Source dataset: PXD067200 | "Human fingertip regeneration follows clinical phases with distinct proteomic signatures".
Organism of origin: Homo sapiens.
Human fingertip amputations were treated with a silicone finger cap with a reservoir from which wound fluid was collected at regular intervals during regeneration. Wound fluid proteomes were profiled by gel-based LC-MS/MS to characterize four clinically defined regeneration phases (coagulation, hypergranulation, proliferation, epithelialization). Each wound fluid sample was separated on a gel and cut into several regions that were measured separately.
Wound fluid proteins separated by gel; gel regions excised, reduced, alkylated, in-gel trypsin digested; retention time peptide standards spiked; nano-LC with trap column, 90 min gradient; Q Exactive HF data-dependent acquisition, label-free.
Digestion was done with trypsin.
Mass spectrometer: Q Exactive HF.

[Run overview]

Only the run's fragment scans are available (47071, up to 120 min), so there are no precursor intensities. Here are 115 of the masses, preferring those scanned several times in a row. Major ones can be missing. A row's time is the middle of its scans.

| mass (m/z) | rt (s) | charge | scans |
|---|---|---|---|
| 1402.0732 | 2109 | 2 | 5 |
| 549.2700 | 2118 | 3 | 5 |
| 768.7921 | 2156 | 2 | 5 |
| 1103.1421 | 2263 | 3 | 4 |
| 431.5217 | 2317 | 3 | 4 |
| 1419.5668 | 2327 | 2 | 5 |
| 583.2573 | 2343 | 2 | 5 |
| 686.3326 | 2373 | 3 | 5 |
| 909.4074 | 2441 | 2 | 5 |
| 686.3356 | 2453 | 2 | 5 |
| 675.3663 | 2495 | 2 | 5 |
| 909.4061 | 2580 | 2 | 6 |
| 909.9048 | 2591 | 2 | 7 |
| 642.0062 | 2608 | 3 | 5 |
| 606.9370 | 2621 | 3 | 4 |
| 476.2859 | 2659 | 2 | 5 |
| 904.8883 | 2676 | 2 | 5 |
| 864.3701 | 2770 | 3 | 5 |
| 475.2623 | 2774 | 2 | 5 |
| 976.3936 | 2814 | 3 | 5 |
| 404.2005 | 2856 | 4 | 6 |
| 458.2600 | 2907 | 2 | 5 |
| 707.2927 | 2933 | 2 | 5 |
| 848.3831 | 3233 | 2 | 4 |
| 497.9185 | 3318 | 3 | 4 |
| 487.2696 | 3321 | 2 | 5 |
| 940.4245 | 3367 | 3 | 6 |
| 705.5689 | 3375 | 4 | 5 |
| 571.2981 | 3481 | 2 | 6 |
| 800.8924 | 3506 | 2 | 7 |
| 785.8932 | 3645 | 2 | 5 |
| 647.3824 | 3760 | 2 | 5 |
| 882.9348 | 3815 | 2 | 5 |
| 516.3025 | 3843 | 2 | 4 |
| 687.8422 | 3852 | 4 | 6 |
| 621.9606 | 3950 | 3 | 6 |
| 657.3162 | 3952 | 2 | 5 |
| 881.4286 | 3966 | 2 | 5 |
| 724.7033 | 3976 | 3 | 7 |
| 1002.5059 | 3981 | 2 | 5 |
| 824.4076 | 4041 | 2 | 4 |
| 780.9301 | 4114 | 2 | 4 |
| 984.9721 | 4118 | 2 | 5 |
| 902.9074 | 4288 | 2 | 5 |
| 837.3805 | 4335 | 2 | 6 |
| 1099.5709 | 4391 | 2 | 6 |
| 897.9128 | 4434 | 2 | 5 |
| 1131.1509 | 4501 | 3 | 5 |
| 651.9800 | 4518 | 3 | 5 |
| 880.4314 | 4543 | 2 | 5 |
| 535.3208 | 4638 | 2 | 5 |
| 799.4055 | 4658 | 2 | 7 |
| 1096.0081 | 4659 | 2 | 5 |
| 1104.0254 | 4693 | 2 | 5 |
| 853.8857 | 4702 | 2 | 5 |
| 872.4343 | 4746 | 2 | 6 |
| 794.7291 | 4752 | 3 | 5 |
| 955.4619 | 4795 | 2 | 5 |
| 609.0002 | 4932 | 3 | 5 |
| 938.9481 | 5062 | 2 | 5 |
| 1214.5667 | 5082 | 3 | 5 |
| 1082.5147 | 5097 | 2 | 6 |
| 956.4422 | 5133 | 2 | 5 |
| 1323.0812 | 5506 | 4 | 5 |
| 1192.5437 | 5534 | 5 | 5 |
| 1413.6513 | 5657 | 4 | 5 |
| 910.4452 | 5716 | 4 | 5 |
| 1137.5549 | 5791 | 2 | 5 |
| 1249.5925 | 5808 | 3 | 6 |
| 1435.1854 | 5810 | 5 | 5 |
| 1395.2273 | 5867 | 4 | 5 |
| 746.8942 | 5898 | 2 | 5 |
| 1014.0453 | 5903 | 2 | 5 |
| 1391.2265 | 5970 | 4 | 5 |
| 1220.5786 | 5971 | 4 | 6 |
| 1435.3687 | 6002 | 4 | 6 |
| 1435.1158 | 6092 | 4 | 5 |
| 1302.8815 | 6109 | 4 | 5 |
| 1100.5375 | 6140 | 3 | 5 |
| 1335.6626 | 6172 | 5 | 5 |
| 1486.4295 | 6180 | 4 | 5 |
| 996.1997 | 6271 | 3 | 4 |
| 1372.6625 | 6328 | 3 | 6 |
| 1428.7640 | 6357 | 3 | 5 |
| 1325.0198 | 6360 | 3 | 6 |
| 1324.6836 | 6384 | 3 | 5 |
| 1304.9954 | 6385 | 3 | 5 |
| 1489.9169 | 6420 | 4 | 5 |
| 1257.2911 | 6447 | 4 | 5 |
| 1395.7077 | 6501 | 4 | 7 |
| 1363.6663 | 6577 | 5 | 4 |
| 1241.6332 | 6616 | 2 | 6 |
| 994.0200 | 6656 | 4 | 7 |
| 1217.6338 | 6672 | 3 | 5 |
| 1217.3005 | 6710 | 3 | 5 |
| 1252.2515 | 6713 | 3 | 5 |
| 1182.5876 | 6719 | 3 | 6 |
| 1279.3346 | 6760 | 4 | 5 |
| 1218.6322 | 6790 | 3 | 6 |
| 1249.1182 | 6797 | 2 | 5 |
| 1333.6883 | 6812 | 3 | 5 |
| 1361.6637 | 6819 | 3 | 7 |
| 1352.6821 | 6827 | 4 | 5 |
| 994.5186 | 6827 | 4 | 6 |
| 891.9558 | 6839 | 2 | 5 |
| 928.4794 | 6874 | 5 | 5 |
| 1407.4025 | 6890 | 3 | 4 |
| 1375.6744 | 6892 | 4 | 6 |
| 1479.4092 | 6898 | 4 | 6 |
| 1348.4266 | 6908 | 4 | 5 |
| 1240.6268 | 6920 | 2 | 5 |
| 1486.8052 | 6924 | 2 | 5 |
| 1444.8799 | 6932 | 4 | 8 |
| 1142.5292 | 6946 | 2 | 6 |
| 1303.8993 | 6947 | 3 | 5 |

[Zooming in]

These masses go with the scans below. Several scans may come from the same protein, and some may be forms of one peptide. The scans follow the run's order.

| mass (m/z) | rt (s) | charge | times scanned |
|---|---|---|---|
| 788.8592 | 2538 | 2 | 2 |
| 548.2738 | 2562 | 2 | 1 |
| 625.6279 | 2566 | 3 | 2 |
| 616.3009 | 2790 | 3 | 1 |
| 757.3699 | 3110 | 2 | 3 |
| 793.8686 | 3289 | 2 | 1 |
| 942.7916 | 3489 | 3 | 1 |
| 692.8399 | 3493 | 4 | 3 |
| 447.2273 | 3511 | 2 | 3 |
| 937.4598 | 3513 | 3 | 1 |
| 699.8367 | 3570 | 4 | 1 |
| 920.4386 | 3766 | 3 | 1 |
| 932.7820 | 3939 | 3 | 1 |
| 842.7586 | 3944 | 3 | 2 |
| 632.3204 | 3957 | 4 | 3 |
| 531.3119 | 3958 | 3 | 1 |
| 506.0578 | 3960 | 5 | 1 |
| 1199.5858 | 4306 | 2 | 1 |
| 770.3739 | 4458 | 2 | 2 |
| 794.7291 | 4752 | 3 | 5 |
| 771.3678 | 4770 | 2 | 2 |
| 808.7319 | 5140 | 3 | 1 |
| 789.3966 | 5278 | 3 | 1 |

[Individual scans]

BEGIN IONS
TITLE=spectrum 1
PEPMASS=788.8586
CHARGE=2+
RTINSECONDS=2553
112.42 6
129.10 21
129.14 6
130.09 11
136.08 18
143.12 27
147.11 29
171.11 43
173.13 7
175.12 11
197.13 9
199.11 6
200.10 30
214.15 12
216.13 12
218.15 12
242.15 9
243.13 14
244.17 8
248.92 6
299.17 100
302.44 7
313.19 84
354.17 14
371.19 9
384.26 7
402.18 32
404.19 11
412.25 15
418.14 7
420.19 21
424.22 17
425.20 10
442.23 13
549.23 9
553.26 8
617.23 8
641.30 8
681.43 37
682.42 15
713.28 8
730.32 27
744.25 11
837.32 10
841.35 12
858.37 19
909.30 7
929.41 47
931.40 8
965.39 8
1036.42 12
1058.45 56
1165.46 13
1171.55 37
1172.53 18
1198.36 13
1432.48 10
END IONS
Peak identities: b3 at 299.17 | int. AQL at 313.19 | b2 at 171.11 | y3-H2O at 402.18 | y1 at 147.11 | a2 at 143.12 | y12-H2O++ at 730.32 | y1-H2O at 129.10 | y3 at 420.19 | b4 at 412.25 | int. AQLE at 442.23 | y9 at 1165.46 | y8 at 1036.42 | y1-NH3 at 130.09 | y6 at 837.32 | int. QLE at 371.19 | y4 at 549.23 | y7 at 965.39 | int. C(cam)QE at 418.14 | a4 at 384.26
Rank 1: VAQLEAQC(cam)QEP(ox)C(cam)K (moderate, 75%) / other (very low, 25%)

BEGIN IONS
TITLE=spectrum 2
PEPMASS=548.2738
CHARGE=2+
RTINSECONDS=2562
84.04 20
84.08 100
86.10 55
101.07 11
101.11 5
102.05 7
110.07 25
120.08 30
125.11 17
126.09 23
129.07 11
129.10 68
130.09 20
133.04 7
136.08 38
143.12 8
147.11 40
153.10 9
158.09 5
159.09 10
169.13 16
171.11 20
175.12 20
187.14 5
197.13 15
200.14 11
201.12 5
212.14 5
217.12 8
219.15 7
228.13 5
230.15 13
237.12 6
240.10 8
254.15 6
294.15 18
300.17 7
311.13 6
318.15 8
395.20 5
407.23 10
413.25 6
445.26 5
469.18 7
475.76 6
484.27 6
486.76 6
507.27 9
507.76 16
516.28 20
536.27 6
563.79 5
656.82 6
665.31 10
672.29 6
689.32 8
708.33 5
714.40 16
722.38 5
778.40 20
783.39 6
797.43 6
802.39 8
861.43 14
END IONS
Peak identities: Imm-K-NH3 at 84.08 | y1-H2O at 129.10 | Imm-L/I at 86.10 | y1 at 147.11 | y1-NH3 at 130.09 | Imm-E-H2O at 84.04 | y6 at 778.40 | y2 at 294.15 | y6-CH4SO at 714.40 | y2-CH4SO at 230.15 | y5 at 665.31 | y3 at 407.23 | b5 at 689.32 | b2 at 318.15 | b6 at 802.39 | Imm-E at 102.05 | y4 at 536.27 | b5-NH3 at 672.29 | Imm-K at 101.11
Rank 1: K(cm)MLEEIM(ox)K (low, 55%) / other (low, 45%)

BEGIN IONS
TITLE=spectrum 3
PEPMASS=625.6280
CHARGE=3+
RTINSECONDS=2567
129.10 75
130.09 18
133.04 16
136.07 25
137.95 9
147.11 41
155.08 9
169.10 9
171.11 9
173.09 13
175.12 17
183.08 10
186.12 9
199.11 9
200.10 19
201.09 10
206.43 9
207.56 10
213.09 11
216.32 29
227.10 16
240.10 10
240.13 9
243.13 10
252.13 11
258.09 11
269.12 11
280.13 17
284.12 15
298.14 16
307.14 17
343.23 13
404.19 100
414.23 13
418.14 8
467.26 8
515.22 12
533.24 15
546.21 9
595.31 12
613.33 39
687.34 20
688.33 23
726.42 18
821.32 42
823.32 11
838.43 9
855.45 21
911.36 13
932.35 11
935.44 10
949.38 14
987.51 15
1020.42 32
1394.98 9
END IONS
Peak identities: y3 at 404.19 | y1-H2O at 129.10 | y6 at 821.32 | y1 at 147.11 | b5 at 613.33 | y8 at 1020.42 | b7 at 855.45 | int. AQ at 200.10 | y1-NH3 at 130.09 | y2 at 307.14 | int. EP at 227.10 | b2-NH3 at 298.14 | Imm-C(cam) at 133.04 | y4 at 533.24 | y7 at 949.38 | b3 at 414.23 | int. EA-CO at 173.09 | y4-H2O at 515.22 | b5-H2O at 595.31 | y7-NH3 at 932.35 | int. PC(cam) at 258.09 | int. EA at 201.09 | int. LE at 243.13 | int. EA-H2O at 183.08 | int. VA at 171.11 | b3-NH3++ at 199.11 | b7-NH3 at 838.43 | b4-H2O at 467.26 | int. C(cam)QE at 418.14
Rank 1: (cam)-EKVAQLEAQC(cam)QEPC(cam)K (low, 45%) / EK(cam)VAQLEAQC(cam)QEPC(cam)K (very low, 25%) / other (very low, 30%)

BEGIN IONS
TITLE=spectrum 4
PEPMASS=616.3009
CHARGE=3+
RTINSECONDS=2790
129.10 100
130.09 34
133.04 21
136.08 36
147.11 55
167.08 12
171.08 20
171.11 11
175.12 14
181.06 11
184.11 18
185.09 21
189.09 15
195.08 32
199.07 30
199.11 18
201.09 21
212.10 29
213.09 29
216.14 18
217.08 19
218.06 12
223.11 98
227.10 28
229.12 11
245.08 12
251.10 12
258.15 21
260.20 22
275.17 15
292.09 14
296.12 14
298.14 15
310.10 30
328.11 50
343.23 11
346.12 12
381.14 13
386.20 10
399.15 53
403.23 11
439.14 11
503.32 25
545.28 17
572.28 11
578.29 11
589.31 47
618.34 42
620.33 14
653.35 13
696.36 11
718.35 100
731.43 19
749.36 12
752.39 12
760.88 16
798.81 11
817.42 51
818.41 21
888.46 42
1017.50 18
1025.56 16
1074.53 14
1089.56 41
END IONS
Peak identities: y1-H2O at 129.10 | y1 at 147.11 | y6 at 618.34 | y10 at 1089.56 | y1-NH3 at 130.09 | b2-NH3 at 195.08 | b3-NH3 at 310.10 | b2 at 212.10 | y5 at 503.32 | y2 at 260.20 | y7 at 731.43 | a2 at 184.11 | y10++ at 545.28 | y14++ at 760.88 | y10-CH4SO at 1025.56 | y3-H2O at 343.23 | y13++ at 696.36 | y16+++ at 578.29 | b4-NH3 at 439.14
Rank 1: NPDESSKPNM(ox)IDAATLK (high, 95%)

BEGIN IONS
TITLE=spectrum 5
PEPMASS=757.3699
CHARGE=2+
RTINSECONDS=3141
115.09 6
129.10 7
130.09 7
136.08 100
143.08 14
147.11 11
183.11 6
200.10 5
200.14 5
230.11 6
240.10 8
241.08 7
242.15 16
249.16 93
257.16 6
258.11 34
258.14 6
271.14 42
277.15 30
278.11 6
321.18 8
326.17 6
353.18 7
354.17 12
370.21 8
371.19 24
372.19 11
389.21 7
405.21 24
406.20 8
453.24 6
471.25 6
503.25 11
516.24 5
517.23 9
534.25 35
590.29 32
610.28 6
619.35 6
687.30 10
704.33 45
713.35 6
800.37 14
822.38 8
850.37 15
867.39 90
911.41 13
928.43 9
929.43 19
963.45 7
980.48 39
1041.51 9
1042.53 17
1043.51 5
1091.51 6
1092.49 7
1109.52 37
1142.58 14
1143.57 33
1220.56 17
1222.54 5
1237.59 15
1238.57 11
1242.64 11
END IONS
Peak identities: Imm-Y at 136.08 | a2 at 249.16 | y7 at 867.39 | y6 at 704.33 | y8 at 980.48 | y9 at 1109.52 | b4 at 534.25 | int. QE at 258.11 | y5 at 590.29 | b2 at 277.15 | int. LQE at 371.19 | b3 at 405.21 | y10-NH3 at 1220.56 | int. LQ at 242.15 | y10 at 1237.59 | y7-NH3 at 850.37 | y1 at 147.11 | y4 at 503.25 | y3-NH3 at 372.19 | y6-NH3 at 687.30 | b4-NH3 at 517.23 | int. QE-H2O at 240.10 | y1-H2O at 129.10 | int. LQE-H2O at 353.18 | y3 at 389.21 | y1-NH3 at 130.09 | y9-NH3 at 1092.49 | y8-NH3 at 963.45 | y9-H2O at 1091.51 | int. QE-CO at 230.11 | y2-NH3 at 258.14 | y10-H2O++ at 610.28 | int. YN at 278.11 | y2-H2O at 257.16 | b4-H2O at 516.24 | b10-NH3 at 1222.54
Rank 1: YLQEIYNSNNQK (very high, 99%)
Likely also present: AAQVTIQSSGTFSSK, 2+, precursor 756.39. Ions: b2 at 143.08 | b3 at 271.14 | y3 at 321.18 | b4 at 370.21 | b5 at 471.25 | y7 at 713.35 | y8 at 800.37 | y9 at 928.43 | y10 at 1041.51

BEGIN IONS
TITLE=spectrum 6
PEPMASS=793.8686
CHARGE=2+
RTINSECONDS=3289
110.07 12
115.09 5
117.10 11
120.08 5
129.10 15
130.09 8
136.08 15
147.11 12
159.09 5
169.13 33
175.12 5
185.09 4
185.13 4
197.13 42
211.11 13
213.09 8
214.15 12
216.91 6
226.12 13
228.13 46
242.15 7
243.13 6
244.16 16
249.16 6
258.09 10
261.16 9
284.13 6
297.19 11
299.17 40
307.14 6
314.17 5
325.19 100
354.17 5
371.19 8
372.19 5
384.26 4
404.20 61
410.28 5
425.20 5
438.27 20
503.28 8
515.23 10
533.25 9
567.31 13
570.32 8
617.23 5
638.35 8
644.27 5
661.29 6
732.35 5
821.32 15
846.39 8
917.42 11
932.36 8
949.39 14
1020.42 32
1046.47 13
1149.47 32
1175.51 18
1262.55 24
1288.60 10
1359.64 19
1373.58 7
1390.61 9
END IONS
Peak identities: b3 at 325.19 | y3 at 404.20 | b2 at 197.13 | a2 at 169.13 | y8 at 1020.42 | y9 at 1149.47 | y10 at 1262.55 | b4 at 438.27 | y1-H2O at 129.10 | y6 at 821.32 | y7 at 949.39 | b5 at 567.31 | y1 at 147.11 | int. QL-CO at 214.15 | a3 at 297.19 | y4-H2O at 515.23 | int. PC(cam) at 258.09 | y11 at 1390.61 | y7-NH3 at 932.36 | int. QLE at 371.19 | y1-NH3 at 130.09 | b6 at 638.35 | y11-NH3 at 1373.58 | int. QL at 242.15 | int. LE at 243.13 | y2 at 307.14 | y5 at 661.29 | y5-NH3 at 644.27 | int. LEA at 314.17 | a4 at 410.28
Rank 1: (+26)-VAQLEAQC(cam)QEPC(cam)K (high, 90%)

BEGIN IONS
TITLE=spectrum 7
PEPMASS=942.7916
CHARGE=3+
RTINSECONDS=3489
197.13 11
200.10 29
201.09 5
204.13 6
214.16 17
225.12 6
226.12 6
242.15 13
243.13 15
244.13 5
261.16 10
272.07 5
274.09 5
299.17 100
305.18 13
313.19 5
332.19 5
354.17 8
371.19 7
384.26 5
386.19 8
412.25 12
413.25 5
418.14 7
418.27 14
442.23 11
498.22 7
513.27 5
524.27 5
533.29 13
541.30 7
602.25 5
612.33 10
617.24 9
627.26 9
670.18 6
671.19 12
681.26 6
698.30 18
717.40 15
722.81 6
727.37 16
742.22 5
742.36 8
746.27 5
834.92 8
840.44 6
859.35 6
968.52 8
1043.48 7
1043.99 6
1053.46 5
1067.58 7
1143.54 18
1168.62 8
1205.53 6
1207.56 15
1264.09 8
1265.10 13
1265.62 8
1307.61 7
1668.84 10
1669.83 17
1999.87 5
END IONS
Peak identities: b3 at 299.17 | y19++ at 1143.54 | y14 at 1669.83 | y4 at 418.27 | y3 at 305.18 | y5 at 533.29 | b4 at 412.25 | int. AQLE at 442.23 | b6 at 612.33 | b5 at 541.30 | int. C(cam)QE at 418.14 | int. QLE at 371.19 | y17++ at 1043.99 | y2 at 204.13 | b5-NH3 at 524.27 | a4 at 384.26 | int. AQL at 313.19
Rank 1: VAQLEAQC(cam)QEPC(cam)K(cm)DTVQIHDITGK (very low, 35%) / other (moderate, 65%)

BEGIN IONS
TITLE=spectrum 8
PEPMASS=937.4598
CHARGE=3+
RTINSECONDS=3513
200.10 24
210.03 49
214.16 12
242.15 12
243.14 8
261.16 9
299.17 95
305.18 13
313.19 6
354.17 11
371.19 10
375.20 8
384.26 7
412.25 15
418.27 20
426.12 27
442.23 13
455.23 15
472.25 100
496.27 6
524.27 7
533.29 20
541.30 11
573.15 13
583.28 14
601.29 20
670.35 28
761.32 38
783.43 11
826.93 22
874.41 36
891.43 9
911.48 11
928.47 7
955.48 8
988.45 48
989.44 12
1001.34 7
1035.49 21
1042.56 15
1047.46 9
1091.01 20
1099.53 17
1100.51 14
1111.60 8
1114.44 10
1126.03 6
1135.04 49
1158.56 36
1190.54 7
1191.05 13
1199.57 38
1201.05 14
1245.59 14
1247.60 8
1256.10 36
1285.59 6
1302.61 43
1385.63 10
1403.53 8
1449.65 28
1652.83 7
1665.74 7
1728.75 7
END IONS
Peak identities: b3 at 299.17 | y6 at 670.35 | y18-H2O++ at 1091.01 | y5 at 533.29 | y4 at 418.27 | b4 at 412.25 | y20-H2O++ at 1191.05 | y3 at 305.18 | int. AQLE at 442.23 | b5 at 541.30 | y8 at 911.48 | y7 at 783.43 | int. QLE at 371.19 | y10 at 1111.60 | b5-NH3 at 524.27 | a4 at 384.26 | int. AQL at 313.19
Rank 1: VAQLEAQC(cam)QEPC(cam)K(ac)DTVQIHDITGK (very low, 35%) / other (moderate, 65%)

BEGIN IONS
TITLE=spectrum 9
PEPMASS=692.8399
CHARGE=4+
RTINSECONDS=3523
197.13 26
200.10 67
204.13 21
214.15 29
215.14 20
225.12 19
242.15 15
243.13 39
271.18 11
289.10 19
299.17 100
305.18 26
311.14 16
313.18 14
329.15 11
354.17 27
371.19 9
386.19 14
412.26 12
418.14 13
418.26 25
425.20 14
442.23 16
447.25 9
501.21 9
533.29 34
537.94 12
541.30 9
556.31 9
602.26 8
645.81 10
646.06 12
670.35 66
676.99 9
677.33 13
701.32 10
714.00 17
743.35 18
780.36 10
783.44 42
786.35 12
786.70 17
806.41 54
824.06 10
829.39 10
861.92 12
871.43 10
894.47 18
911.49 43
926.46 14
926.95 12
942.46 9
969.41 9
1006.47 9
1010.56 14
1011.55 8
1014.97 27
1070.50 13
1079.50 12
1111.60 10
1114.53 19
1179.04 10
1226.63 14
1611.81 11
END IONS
Peak identities: b3 at 299.17 | int. AQ at 200.10 | y6 at 670.35 | y14++ at 806.41 | y8 at 911.49 | y7 at 783.44 | int. LE at 243.13 | y5 at 533.29 | int. QL-CO at 214.15 | y17++ at 1014.97 | int. IT-H2O at 197.13 | y3 at 305.18 | y4 at 418.26 | y2 at 204.13 | int. IT at 215.14 | int. LE-H2O at 225.12 | int. QC(cam) at 289.10 | y19++ at 1114.53 | y8-NH3 at 894.47 | y19+++ at 743.35 | int. EAQ-H2O at 311.14 | int. AQLE at 442.23 | int. QL at 242.15 | y11 at 1226.63 | int. PC(cam)K at 386.19 | y9 at 1010.56 | int. AQL at 313.18 | int. C(cam)QE at 418.14 | y18-NH3++ at 1070.50 | y17+++ iso1 at 677.33 | y15-H2O++ at 861.92 | b4 at 412.26 | y14+++ at 537.94 | int. EAQ at 329.15 | y14 at 1611.81 | a3 at 271.18 | int. PC(cam)KDTV at 701.32 | y20++ at 1179.04 | y10 at 1111.60 | y21+++ at 824.06 | int. PC(cam)KD at 501.21 | y17+++ at 676.99 | int. QLE at 371.19 | y17-NH3++ at 1006.47 | y8-H2O++ at 447.25 | b5 at 541.30 | y10++ at 556.31 | int. PC(cam)KDT at 602.26
Rank 1: VAQLEAQC(cam)QEPC(cam)KDTVQIHDITGK (very high, 99%)

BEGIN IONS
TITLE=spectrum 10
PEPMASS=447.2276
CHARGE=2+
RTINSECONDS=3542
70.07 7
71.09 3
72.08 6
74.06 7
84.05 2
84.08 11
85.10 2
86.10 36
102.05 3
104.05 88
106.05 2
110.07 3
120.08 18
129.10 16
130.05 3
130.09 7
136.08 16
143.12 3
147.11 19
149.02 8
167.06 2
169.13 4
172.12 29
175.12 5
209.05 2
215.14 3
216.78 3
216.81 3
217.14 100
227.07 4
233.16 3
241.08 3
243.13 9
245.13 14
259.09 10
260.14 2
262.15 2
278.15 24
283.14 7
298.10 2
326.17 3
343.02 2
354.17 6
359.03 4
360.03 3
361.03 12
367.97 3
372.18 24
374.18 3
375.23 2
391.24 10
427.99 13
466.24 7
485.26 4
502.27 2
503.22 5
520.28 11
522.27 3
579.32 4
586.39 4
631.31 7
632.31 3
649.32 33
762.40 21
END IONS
Peak identities: a2 at 217.14 | Imm-M at 104.05 | Imm-L/I at 86.10 | y5 at 649.32 | int. LEE at 372.18 | y2 at 278.15 | y6 at 762.40 | y1 at 147.11 | y1-H2O at 129.10 | b2 at 245.13 | y4 at 520.28 | Imm-K-NH3 at 84.08 | int. EE at 259.09 | y3 at 391.24 | int. LE at 243.13 | y1-NH3 at 130.09 | y5-H2O at 631.31 | int. LEE-H2O at 354.17 | b4 at 503.22 | int. LEEI at 485.26 | int. EE-H2O at 241.08 | Imm-E at 102.05 | int. LE-CO at 215.14 | b3 at 374.18 | y2-H2O at 260.14 | y4-H2O at 502.27 | Imm-E-H2O at 84.05
Rank 1: MLEEIMK (very high, 99%)

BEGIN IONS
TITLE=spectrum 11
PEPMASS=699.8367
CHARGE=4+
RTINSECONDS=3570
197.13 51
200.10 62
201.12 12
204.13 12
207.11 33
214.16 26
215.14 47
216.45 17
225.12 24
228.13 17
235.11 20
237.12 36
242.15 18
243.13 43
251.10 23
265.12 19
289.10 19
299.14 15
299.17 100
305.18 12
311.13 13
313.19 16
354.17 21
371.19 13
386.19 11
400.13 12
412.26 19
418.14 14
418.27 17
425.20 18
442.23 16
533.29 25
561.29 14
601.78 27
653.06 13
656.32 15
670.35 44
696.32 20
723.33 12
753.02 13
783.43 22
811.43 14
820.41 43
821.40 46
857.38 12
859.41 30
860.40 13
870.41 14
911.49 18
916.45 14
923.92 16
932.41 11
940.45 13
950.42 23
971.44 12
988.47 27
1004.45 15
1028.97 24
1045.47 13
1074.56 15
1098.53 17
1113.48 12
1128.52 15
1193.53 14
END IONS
Relative to scan 9, the neutral mass is about 27.99 Da heavier. Shared peaks include that scan's b4, y2, y3, y4, y5, y6, y7 and y8. Shifted by that mass, divided by the ion's charge: that scan's y14++ to 820.41, y17++ to 1028.97, y19++ to 1128.52.
Peak identities: b3 at 299.17 | y6 at 670.35 | y14++ at 820.41 | y5 at 533.29 | y17++ at 1028.97 | y7 at 783.43 | b4 at 412.26 | y8 at 911.49 | y4 at 418.27 | int. AQL at 313.19 | int. AQLE at 442.23 | y19++ at 1128.52 | y10-H2O++ at 561.29 | int. C(cam)QE at 418.14 | y16-NH3++ at 940.45 | int. QLE at 371.19 | int. C(cam)QE-H2O at 400.13 | y2 at 204.13 | y4-NH3++ at 201.12 | y3 at 305.18 | int. PC(cam)K at 386.19
Rank 1: VAQLEAQC(cam)QEPC(cam)KDT(fo)VQIHDITGK (low, 50%) / VAQLEAQC(cam)QEPC(cam)K(fo)DTVQIHDITGK (very low, 35%) / other (very low, 15%)

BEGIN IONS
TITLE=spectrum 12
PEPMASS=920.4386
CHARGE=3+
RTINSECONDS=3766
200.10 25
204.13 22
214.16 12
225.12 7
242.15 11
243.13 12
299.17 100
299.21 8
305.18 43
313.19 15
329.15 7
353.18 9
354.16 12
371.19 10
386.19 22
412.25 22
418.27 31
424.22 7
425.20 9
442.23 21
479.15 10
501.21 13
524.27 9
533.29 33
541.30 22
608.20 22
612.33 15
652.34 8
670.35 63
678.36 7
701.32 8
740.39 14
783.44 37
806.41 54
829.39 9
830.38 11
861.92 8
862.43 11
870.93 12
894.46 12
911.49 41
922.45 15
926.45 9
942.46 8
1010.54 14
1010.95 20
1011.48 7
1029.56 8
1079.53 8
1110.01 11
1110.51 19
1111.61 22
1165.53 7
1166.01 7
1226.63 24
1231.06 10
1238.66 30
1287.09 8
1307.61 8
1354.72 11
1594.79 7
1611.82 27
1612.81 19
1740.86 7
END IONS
Relative to scan 9, this peptide measures about 9.04 Da lighter. Shared peaks include that scan's y5, y6, y7, y8, y10, y11, y14 and y14++. Moved by the same mass, divided by the ion's charge: scan 9's y19++ to 1110.01.
Peak identities: b3 at 299.17 | y6 at 670.35 | y14++ at 806.41 | y3 at 305.18 | y8 at 911.49 | y7 at 783.44 | y5 at 533.29 | y4 at 418.27 | y14 at 1611.82 | int. AQ at 200.10 | y11 at 1226.63 | y2 at 204.13 | int. PC(cam)K at 386.19 | b4 at 412.25 | y10 at 1111.61 | b5 at 541.30 | int. AQLE at 442.23 | y19++ iso1 at 1110.51 | b6 at 612.33 | int. AQL at 313.19 | b7 at 740.39 | int. PC(cam)KD at 501.21 | int. LE at 243.13 | y8-NH3 at 894.46 | y15++ at 870.93 | int. QL-CO at 214.16 | y15-NH3++ at 862.43 | y12 at 1354.72 | int. QL at 242.15 | y19++ at 1110.01 | int. QLE at 371.19 | y21++ at 1231.06 | int. AQC(triox)Q at 479.15 | int. QLE-H2O at 353.18 | b5-NH3 at 524.27 | y16-NH3++ at 926.45 | int. PC(cam)KDTV at 701.32 | y15-H2O++ at 861.92 | y6-H2O at 652.34 | y14-NH3 at 1594.79 | y20-H2O++ at 1165.53 | int. LE-H2O at 225.12 | y15 at 1740.86 | int. EAQ at 329.15 | y20-NH3++ at 1166.01
Rank 1: VAQLEAQC(triox)QEPC(cam)KDTVQIHDITGK (high, 85%) / other (very low, 15%)

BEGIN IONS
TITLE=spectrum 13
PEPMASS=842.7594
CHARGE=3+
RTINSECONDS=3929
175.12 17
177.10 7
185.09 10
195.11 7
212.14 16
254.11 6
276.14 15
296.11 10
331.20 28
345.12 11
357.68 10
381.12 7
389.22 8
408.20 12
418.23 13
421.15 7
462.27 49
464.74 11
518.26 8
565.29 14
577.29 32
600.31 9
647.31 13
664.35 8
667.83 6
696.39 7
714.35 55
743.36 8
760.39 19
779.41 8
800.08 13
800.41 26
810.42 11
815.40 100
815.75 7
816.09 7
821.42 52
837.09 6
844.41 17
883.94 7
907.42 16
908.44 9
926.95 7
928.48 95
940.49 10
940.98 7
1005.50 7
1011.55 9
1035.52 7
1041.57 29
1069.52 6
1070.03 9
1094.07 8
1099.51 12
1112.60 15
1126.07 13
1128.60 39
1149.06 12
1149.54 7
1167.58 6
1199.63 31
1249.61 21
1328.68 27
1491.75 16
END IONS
Peak identities: y7 at 815.40 | y8 at 928.48 | y6 at 714.35 | prec-CH4SO+++ at 821.42 | y4 at 462.27 | y10 at 1128.60 | y5 at 577.29 | y11 at 1199.63 | y9 at 1041.57 | y12 at 1328.68 | b6 at 760.39 | y1 at 175.12 | b7 at 907.42 | y13 at 1491.75 | b2-CH4SO at 212.14 | b2 at 276.14 | y19++ at 1126.07 | b5 at 647.31 | y7++ at 408.20 | y8++ at 464.74 | y14++ at 810.42 | y6++ at 357.68 | y18++ iso1 at 1070.03 | b12++ at 743.36 | b4 at 518.26 | y19-CH4SO++ at 1094.07 | b3 at 389.22 | b6-CH4SO at 696.39 | y15++ at 883.94 | b8 at 1035.52 | b3++ at 195.11 | b20-H2O++ at 1167.58 | y18++ at 1069.52 | prec-NH3+++ at 837.09
Rank 1: KM(ox)LEEIM(ox)KYEASILTHDSSIR (very high, 99%)

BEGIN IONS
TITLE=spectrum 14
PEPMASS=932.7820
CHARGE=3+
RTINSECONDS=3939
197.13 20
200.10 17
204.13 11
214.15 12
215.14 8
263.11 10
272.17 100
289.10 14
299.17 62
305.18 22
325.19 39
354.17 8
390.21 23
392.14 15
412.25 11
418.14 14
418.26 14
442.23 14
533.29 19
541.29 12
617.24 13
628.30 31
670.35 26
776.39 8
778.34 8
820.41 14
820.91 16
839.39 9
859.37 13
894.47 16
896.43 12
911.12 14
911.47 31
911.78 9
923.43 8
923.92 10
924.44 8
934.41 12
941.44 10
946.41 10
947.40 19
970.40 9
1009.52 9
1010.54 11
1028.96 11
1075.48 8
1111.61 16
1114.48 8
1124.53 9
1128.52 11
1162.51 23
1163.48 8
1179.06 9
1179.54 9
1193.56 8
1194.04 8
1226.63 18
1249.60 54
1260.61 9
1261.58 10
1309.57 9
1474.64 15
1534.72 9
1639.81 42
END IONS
Against scan 9, this peptide measures about 27.99 Da heavier. Recurring here: scan 9's b5, y2, y3, y4, y5, y6, y10 and y11. Shifted by that mass, divided by the ion's charge: that scan's y14 to 1639.81, y14++ to 820.41, y17++ to 1028.96, y19++ to 1128.52.
Peak identities: b3 at 299.17 | y21++ at 1249.60 | y14 at 1639.81 | y6 at 670.35 | y3 at 305.18 | y5 at 533.29 | y11 at 1226.63 | y10 at 1111.61 | y8-NH3 at 894.47 | y14++ iso1 at 820.91 | y4 at 418.26 | int. C(cam)QE at 418.14 | y14++ at 820.41 | int. AQLE at 442.23 | b5 at 541.29 | b16-H2O++ at 934.41 | y17++ at 1028.96 | b4 at 412.25 | y2 at 204.13 | y19++ at 1128.52
Rank 1: VAQLEAQC(cam)QEPC(cam)K(fo)DTVQIHDITGK (high, 85%) / other (very low, 15%)

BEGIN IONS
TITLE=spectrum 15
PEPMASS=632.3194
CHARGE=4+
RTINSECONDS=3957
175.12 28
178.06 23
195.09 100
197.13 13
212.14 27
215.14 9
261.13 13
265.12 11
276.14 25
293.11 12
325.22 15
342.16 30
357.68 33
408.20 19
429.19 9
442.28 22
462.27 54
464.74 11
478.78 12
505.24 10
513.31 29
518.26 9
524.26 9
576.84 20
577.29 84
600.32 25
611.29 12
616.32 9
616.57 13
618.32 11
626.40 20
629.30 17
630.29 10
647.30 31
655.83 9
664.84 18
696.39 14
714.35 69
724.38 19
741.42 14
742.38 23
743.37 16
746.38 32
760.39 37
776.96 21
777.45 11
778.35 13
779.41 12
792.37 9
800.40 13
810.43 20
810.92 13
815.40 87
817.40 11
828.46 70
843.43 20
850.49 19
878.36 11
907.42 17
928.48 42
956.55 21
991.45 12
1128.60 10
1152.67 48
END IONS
Same neutral mass as scan 13, in a different charge state and at about the same time. Shared peaks include scan 13's y5, y6, y6++, y7, y7++, y8, y8++ and y10.
Peak identities: y7 at 815.40 | y5 at 577.29 | y6 at 714.35 | y4 at 462.27 | y8 at 928.48 | b6 at 760.39 | y6++ at 357.68 | y13++ at 746.38 | b5 at 647.30 | y1 at 175.12 | b2-CH4SO at 212.14 | b2 at 276.14 | y11++ at 600.32 | b6-H2O at 742.38 | b7-CH4SO at 843.43 | y7++ at 408.20 | y12++ at 664.84 | b5-H2O at 629.30 | b7 at 907.42 | b6-NH3 at 743.37 | b3-CH4SO at 325.22 | prec-CH4SO++++ iso1 at 616.57 | int. LT-H2O at 197.13 | int. M(ox)L at 261.13 | int. YE at 293.11 | y8++ at 464.74 | int. YE-CO at 265.12 | y10 at 1128.60 | y12-H2O++ at 655.83 | b4 at 518.26 | prec-CH4SO++++ at 616.32 | int. LT at 215.14
Rank 1: KM(ox)LEEIM(ox)KYEASILTHDSSIR (very high, 99%)

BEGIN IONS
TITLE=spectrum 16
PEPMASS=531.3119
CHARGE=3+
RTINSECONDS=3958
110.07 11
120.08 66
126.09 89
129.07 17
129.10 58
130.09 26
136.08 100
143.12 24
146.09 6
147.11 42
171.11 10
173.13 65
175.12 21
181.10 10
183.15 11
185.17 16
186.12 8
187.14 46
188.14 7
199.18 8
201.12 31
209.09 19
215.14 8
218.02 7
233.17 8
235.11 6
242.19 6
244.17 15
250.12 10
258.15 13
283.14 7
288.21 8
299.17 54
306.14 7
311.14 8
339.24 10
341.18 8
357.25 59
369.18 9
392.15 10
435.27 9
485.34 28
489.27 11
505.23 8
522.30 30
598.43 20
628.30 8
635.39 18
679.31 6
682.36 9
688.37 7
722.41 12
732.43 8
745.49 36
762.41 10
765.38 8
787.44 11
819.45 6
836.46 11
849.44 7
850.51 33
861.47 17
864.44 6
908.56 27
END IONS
Peak identities: Imm-Y at 136.08 | Imm-K(ac)-NH3 at 126.09 | Imm-F at 120.08 | y3 at 357.25 | y1-H2O at 129.10 | b3 at 299.17 | y1 at 147.11 | y6 at 745.49 | y4 at 485.34 | y7 at 908.56 | y1-NH3 at 130.09 | Imm-K(ac) at 143.12 | y5 at 598.43 | b2 at 129.07 | int. SGL at 258.15 | y3-H2O at 339.24 | y12++ at 732.43 | y2-H2O at 242.19
Rank 1: GAK(ac)QSGLYFIKPLK (high, 90%)

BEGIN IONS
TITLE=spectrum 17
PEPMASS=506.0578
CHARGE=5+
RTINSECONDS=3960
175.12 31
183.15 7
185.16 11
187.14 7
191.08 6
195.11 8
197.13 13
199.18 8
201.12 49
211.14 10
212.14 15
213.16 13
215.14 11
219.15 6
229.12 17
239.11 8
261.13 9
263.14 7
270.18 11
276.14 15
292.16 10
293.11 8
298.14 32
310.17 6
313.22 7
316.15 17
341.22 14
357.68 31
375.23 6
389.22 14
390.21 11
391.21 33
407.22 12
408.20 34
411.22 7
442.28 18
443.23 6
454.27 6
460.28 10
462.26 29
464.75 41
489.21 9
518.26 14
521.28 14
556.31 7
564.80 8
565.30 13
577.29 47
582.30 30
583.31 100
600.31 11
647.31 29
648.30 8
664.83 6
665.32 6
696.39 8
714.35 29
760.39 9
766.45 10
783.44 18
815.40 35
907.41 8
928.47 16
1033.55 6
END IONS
Same neutral mass as scan 13, in a different charge state. The peaks in common include that scan's y4, y5, y6, y6++, y7, y7++, y8 and y8++.
Peak identities: int. SI at 201.12 | y5 at 577.29 | y8++ at 464.75 | y7 at 815.40 | y7++ at 408.20 | y1 at 175.12 | y6++ at 357.68 | y6 at 714.35 | y4 at 462.26 | b5 at 647.31 | y8 at 928.47 | b2 at 276.14 | b2-CH4SO at 212.14 | b3 at 389.22 | b4 at 518.26 | y9++ at 521.28 | int. LT-H2O at 197.13 | int. LT at 215.14 | y11++ at 600.31 | int. M(ox)L at 261.13 | b6 at 760.39 | int. YE at 293.11 | int. TH at 239.11 | b7 at 907.41 | y10++ at 564.80 | b3++ at 195.11 | b6-CH4SO at 696.39 | int. LT-CO at 187.14 | b4-CH4SO at 454.27 | y12++ at 664.83 | y3 at 375.23
Rank 1: KM(ox)LEEIM(ox)KYEASILTHDSSIR (very high, 99%)

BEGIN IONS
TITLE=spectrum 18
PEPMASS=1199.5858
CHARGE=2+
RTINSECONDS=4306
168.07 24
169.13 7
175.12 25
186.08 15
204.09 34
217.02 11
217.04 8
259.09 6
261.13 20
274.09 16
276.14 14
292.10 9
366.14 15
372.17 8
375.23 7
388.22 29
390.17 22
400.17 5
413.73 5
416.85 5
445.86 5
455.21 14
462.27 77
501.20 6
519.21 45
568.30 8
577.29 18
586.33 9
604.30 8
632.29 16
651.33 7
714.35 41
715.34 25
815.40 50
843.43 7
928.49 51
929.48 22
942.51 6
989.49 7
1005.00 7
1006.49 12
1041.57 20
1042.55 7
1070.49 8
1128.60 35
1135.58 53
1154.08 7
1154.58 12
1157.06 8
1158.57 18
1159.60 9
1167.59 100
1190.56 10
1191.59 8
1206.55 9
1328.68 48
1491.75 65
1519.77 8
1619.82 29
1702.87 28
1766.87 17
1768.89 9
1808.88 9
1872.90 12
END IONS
Compared with scan 15, this peptide measures about 128.09 Da lighter. The peaks in common include that scan's y1, y4, y5, y6, y7, y8 and y10. Moved by the same mass: scan 15's b4 to 390.17 (b3 here), b5 to 519.21 (b4 here), b6 to 632.29 (b5 here).
Peak identities: y4 at 462.27 | y13 at 1491.75 | y8 at 928.49 | y7 at 815.40 | y12 at 1328.68 | b4 at 519.21 | y6 at 714.35 | y10 at 1128.60 | y14 at 1619.82 | y15-CH4SO at 1702.87 | y1 at 175.12 | b3 at 390.17 | y9 at 1041.57 | b2 at 261.13 | y5 at 577.29 | y15 at 1766.87 | b5 at 632.29 | b4-CH4SO at 455.21 | int. M(ox)K at 276.14 | b8-CH4SO at 1006.49 | b16-CH4SO at 1872.90 | prec-H2O++ at 1190.56 | a5 at 604.30 | b5-CH4SO at 568.30 | b8 at 1070.49 | b13-CH4SO at 1519.77 | y17++ at 1005.00 | y3 at 375.23 | int. EE at 259.09 | b4-H2O at 501.20
Rank 1: M(ox)LEEIM(ox)KYEASILTHDSSIR (very high, 99%)

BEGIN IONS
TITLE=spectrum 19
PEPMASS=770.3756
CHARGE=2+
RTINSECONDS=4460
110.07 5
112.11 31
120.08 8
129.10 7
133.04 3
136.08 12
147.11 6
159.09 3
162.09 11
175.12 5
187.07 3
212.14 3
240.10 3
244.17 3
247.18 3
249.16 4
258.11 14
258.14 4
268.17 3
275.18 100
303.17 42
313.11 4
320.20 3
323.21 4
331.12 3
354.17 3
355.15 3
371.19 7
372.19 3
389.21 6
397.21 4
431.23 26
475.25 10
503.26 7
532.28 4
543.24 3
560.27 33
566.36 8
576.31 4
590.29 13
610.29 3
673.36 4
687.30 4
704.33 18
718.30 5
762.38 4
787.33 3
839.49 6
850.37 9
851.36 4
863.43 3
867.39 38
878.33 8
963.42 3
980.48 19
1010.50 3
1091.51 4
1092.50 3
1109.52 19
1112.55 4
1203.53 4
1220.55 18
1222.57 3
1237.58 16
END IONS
Relative to scan 5, this peptide measures about 26.01 Da heavier. Recurring here: scan 5's y3, y4, y5, y6, y7, y8, y9 and y10. Moved by the same mass: scan 5's b2 to 303.17, b3 to 431.23, b4 to 560.27.
Peak identities: b2 at 303.17 | y7 at 867.39 | b4 at 560.27 | b3 at 431.23 | y9 at 1109.52 | y8 at 980.48 | y10-NH3 at 1220.55 | y6 at 704.33 | y10 at 1237.58 | int. QE at 258.11 | y5 at 590.29 | Imm-Y at 136.08 | a1 at 162.09 | y7-NH3 at 850.37 | int. LQE at 371.19 | y4 at 503.26 | y1-H2O at 129.10 | y3 at 389.21 | y1 at 147.11 | a4 at 532.28 | b5 at 673.36 | y9-H2O at 1091.51 | y2-NH3 at 258.14 | y6-NH3 at 687.30 | y9-NH3 at 1092.50 | y10-H2O++ at 610.29 | y3-NH3 at 372.19 | b4-NH3 at 543.24 | int. QE-H2O at 240.10
Rank 1: (+26)-YLQEIYNSNNQK (high, 85%) / other (very low, 15%)

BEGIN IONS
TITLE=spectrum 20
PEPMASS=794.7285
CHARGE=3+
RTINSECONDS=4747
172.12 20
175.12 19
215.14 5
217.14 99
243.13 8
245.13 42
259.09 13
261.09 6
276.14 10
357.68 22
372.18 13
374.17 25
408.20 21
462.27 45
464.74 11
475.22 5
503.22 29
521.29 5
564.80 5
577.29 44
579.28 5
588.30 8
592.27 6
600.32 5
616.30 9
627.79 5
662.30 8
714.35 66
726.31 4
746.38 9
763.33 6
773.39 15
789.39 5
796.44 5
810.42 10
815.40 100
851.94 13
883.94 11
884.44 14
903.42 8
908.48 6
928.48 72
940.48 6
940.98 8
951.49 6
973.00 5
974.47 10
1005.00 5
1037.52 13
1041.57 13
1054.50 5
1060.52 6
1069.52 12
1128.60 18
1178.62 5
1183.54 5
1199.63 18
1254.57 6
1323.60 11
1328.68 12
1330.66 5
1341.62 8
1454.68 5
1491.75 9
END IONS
Compared with scan 18, this peptide measures about 15.99 Da lighter. Recurring here: scan 18's y6, y7, y8, y9, y10, y12, y13 and y17++. Shifted by that mass: scan 18's b2 to 245.13, b3 to 374.17, b4 to 503.22, b5 to 616.30, b8 to 1054.50.
Peak identities: y7 at 815.40 | a2 at 217.14 | y8 at 928.48 | y6 at 714.35 | y4 at 462.27 | y5 at 577.29 | b2 at 245.13 | b4 at 503.22 | b3 at 374.17 | y6++ at 357.68 | y7++ at 408.20 | y1 at 175.12 | y10 at 1128.60 | y11 at 1199.63 | prec-CH4SO+++ at 773.39 | y15++ iso1 at 884.44 | y18-CH4SO++ at 1037.52 | y9 at 1041.57 | int. LEE at 372.18 | y15-CH4SO++ at 851.94 | int. EE at 259.09 | y12 at 1328.68 | y18++ at 1069.52 | y8++ at 464.74 | b11-H2O at 1323.60 | y15++ at 883.94 | y14++ at 810.42 | int. M(ox)K at 276.14 | y13++ at 746.38 | y13 at 1491.75 | b5 at 616.30 | b11 at 1341.62 | a5 at 588.30 | y16++ iso1 at 940.98 | int. LE at 243.13 | b11-H2O++ at 662.30 | b6 at 763.33 | b9++ at 592.27 | y16++ at 940.48 | b10 at 1254.57 | y16-CH4SO++ at 908.48 | y18-H2O++ at 1060.52 | b12 at 1454.68 | b8 at 1054.50 | y9++ at 521.29 | int. LT at 215.14 | b9 at 1183.54 | y10++ at 564.80 | a4 at 475.22 | y17-CH4SO++ at 973.00 | y17++ at 1005.00 | y11++ at 600.32 | b10++ at 627.79
Rank 1: MLEEIM(ox)KYEASILTHDSSIR (very high, 99%)

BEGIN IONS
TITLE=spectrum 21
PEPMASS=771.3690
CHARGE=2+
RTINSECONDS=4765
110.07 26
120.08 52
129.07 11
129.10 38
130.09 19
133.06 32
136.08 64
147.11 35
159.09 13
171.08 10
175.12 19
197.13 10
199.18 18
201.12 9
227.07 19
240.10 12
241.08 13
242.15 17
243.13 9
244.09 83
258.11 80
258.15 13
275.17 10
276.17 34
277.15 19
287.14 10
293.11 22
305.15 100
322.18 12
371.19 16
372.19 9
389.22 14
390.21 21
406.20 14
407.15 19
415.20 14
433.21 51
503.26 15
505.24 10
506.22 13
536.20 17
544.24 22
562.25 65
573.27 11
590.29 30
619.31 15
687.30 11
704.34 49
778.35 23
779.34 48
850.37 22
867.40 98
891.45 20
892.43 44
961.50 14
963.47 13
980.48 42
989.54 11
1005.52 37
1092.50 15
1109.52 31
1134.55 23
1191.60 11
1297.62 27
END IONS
Against scan 5, the neutral mass is about 28.00 Da heavier. Shared peaks include that scan's y1, y3, y4, y5, y6, y7, y8 and y9. Moved by the same mass: that scan's b2 to 305.15, b3 to 433.21, b4 to 562.25.
Peak identities: b2 at 305.15 | y7 at 867.40 | int. QE at 258.11 | b4 at 562.25 | Imm-Y at 136.08 | b3 at 433.21 | y6 at 704.34 | y8 at 980.48 | y1-H2O at 129.10 | y1 at 147.11 | y9 at 1109.52 | y5 at 590.29 | b4-H2O at 544.24 | y7-NH3 at 850.37 | a2 at 277.15 | y1-NH3 at 130.09 | int. LQ at 242.15 | int. LQE at 371.19 | y9-NH3 at 1092.50 | y4 at 503.26 | b3-H2O at 415.20 | y3 at 389.22 | int. EIY at 406.20 | y2-NH3 at 258.15 | int. QE-H2O at 240.10 | y6-NH3 at 687.30 | y5-NH3 at 573.27 | b2-H2O at 287.14 | y2 at 275.17 | y3-NH3 at 372.19 | int. EI at 243.13
Rank 1: (fo)-YLQEIYNSNNQK (high, 85%) / other (very low, 15%)

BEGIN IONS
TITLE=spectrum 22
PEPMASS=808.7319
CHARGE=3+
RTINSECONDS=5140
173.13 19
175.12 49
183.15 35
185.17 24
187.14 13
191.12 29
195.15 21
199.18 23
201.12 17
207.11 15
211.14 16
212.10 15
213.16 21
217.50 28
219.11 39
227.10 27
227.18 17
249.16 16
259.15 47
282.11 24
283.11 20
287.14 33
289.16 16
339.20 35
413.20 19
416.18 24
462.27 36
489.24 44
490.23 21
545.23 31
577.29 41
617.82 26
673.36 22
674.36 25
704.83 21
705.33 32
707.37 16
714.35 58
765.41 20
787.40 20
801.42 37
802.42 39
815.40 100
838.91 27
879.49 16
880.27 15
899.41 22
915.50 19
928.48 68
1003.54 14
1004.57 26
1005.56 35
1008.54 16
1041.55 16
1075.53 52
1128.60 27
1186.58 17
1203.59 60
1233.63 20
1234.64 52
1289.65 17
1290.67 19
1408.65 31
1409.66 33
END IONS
Relative to scan 18, this peptide measures about 26.02 Da heavier. Shared peaks include scan 18's y1, y4, y5, y6, y7, y8 and y10. Moved by the same mass: that scan's b2 to 287.14, b3 to 416.18, b4 to 545.23.
Peak identities: y7 at 815.40 | y8 at 928.48 | y6 at 714.35 | y1 at 175.12 | a2 at 259.15 | y5 at 577.29 | y14-H2O++ at 801.42 | y4 at 462.27 | b2 at 287.14 | b4 at 545.23 | y10 at 1128.60 | b3 at 416.18 | prec-CH4SO+++ at 787.40
Rank 1: (ac)-MLEEIM(ox)KYEASILTHDSSIR (high, 85%) / other (very low, 15%)

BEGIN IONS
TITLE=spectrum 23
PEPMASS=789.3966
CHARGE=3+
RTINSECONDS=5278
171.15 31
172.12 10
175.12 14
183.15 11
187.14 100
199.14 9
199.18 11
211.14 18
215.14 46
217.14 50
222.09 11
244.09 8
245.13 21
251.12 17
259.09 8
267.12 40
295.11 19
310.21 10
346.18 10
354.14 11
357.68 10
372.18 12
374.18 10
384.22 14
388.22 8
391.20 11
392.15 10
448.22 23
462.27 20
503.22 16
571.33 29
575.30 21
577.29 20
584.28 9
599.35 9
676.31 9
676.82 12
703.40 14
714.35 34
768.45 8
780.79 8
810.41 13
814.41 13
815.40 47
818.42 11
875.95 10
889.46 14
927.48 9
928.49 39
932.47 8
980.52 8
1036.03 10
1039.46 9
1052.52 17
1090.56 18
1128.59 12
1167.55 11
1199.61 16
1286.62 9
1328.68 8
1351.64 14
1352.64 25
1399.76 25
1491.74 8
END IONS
Compared with scan 20, the neutral mass is about 16.00 Da lighter. Shared peaks include that scan's y6, y6++, y7, y8, y10, y12, y13 and y14++. Moved by the same mass, divided by the ion's charge: scan 20's b9 to 1167.55, b9++ to 584.28, y15++ to 875.95, y16++ to 932.47.
Peak identities: a2 at 217.14 | y7 at 815.40 | y8 at 928.49 | y6 at 714.35 | b2 at 245.13 | y5 at 577.29 | y4 at 462.27 | y18-H2O++ at 1052.52 | b4 at 503.22 | y1 at 175.12 | y14++ at 810.41 | int. LEE at 372.18 | y10 at 1128.59 | int. THD at 354.14 | b14-NH3++ at 818.42 | b9 at 1167.55 | b3 at 374.18 | y15++ at 875.95 | a3 at 346.18 | y6++ at 357.68 | b9++ at 584.28 | y12 at 1328.68 | y13 at 1491.74 | y16++ at 932.47
Rank 1: MLEEIMKYEASILTHDSSIR (very high, 99%)

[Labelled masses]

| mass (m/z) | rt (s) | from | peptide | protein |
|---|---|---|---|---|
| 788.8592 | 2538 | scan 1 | VAQLEAQC(cam)QEP(ox)C(cam)K (uncertain) | FGG, if the peptide is right |
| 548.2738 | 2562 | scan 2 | K(cm)MLEEIM(ox)K (uncertain) | FGG, if the peptide is right |
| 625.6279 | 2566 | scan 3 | (cam)-EKVAQLEAQC(cam)QEPC(cam)K (only a guess) | FGG, if the peptide is right |
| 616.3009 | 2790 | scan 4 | NPDESSKPNM(ox)IDAATLK | FGG |
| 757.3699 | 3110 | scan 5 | YLQEIYNSNNQK | FGG |
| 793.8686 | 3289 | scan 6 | (+26)-VAQLEAQC(cam)QEPC(cam)K | FGG |
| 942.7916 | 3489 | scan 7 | VAQLEAQC(cam)QEPC(cam)K(cm)DTVQIHDITGK (only a guess) | FGG, if the peptide is right |
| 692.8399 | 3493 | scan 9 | VAQLEAQC(cam)QEPC(cam)KDTVQIHDITGK | FGG |
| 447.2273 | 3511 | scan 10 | MLEEIMK | FGG |
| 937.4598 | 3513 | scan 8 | VAQLEAQC(cam)QEPC(cam)K(ac)DTVQIHDITGK (only a guess) | FGG, if the peptide is right |
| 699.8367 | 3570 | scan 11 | VAQLEAQC(cam)QEPC(cam)KDT(fo)VQIHDITGK (site uncertain) | FGG |
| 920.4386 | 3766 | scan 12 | VAQLEAQC(triox)QEPC(cam)KDTVQIHDITGK | FGG |
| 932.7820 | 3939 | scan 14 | VAQLEAQC(cam)QEPC(cam)K(fo)DTVQIHDITGK | FGG |
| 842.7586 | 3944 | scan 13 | KM(ox)LEEIM(ox)KYEASILTHDSSIR | FGG |
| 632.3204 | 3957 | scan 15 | KM(ox)LEEIM(ox)KYEASILTHDSSIR | FGG |
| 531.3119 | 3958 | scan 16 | GAK(ac)QSGLYFIKPLK | FGG |
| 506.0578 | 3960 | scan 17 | KM(ox)LEEIM(ox)KYEASILTHDSSIR | FGG |
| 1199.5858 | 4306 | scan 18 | M(ox)LEEIM(ox)KYEASILTHDSSIR | FGG |
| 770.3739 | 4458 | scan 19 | (+26)-YLQEIYNSNNQK | FGG |
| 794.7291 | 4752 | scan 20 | MLEEIM(ox)KYEASILTHDSSIR | FGG |
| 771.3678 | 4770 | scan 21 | (fo)-YLQEIYNSNNQK | FGG |
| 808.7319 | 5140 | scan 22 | (ac)-MLEEIM(ox)KYEASILTHDSSIR | FGG |
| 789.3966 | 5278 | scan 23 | MLEEIMKYEASILTHDSSIR | FGG |

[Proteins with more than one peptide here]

- Scans 4, 5, 6, 9, 10, 11, 12, 13, 14, 15, 16, 17, 18, 19, 20, 21, 22 and 23: 8 peptides of Fibrinogen gamma chain (FGG, P02679). These scans cover residues 95-111, 114-146, 154-177 and 186-199 of its 453 residues. Scans 1, 2, 3, 7 and 8 may belong here too.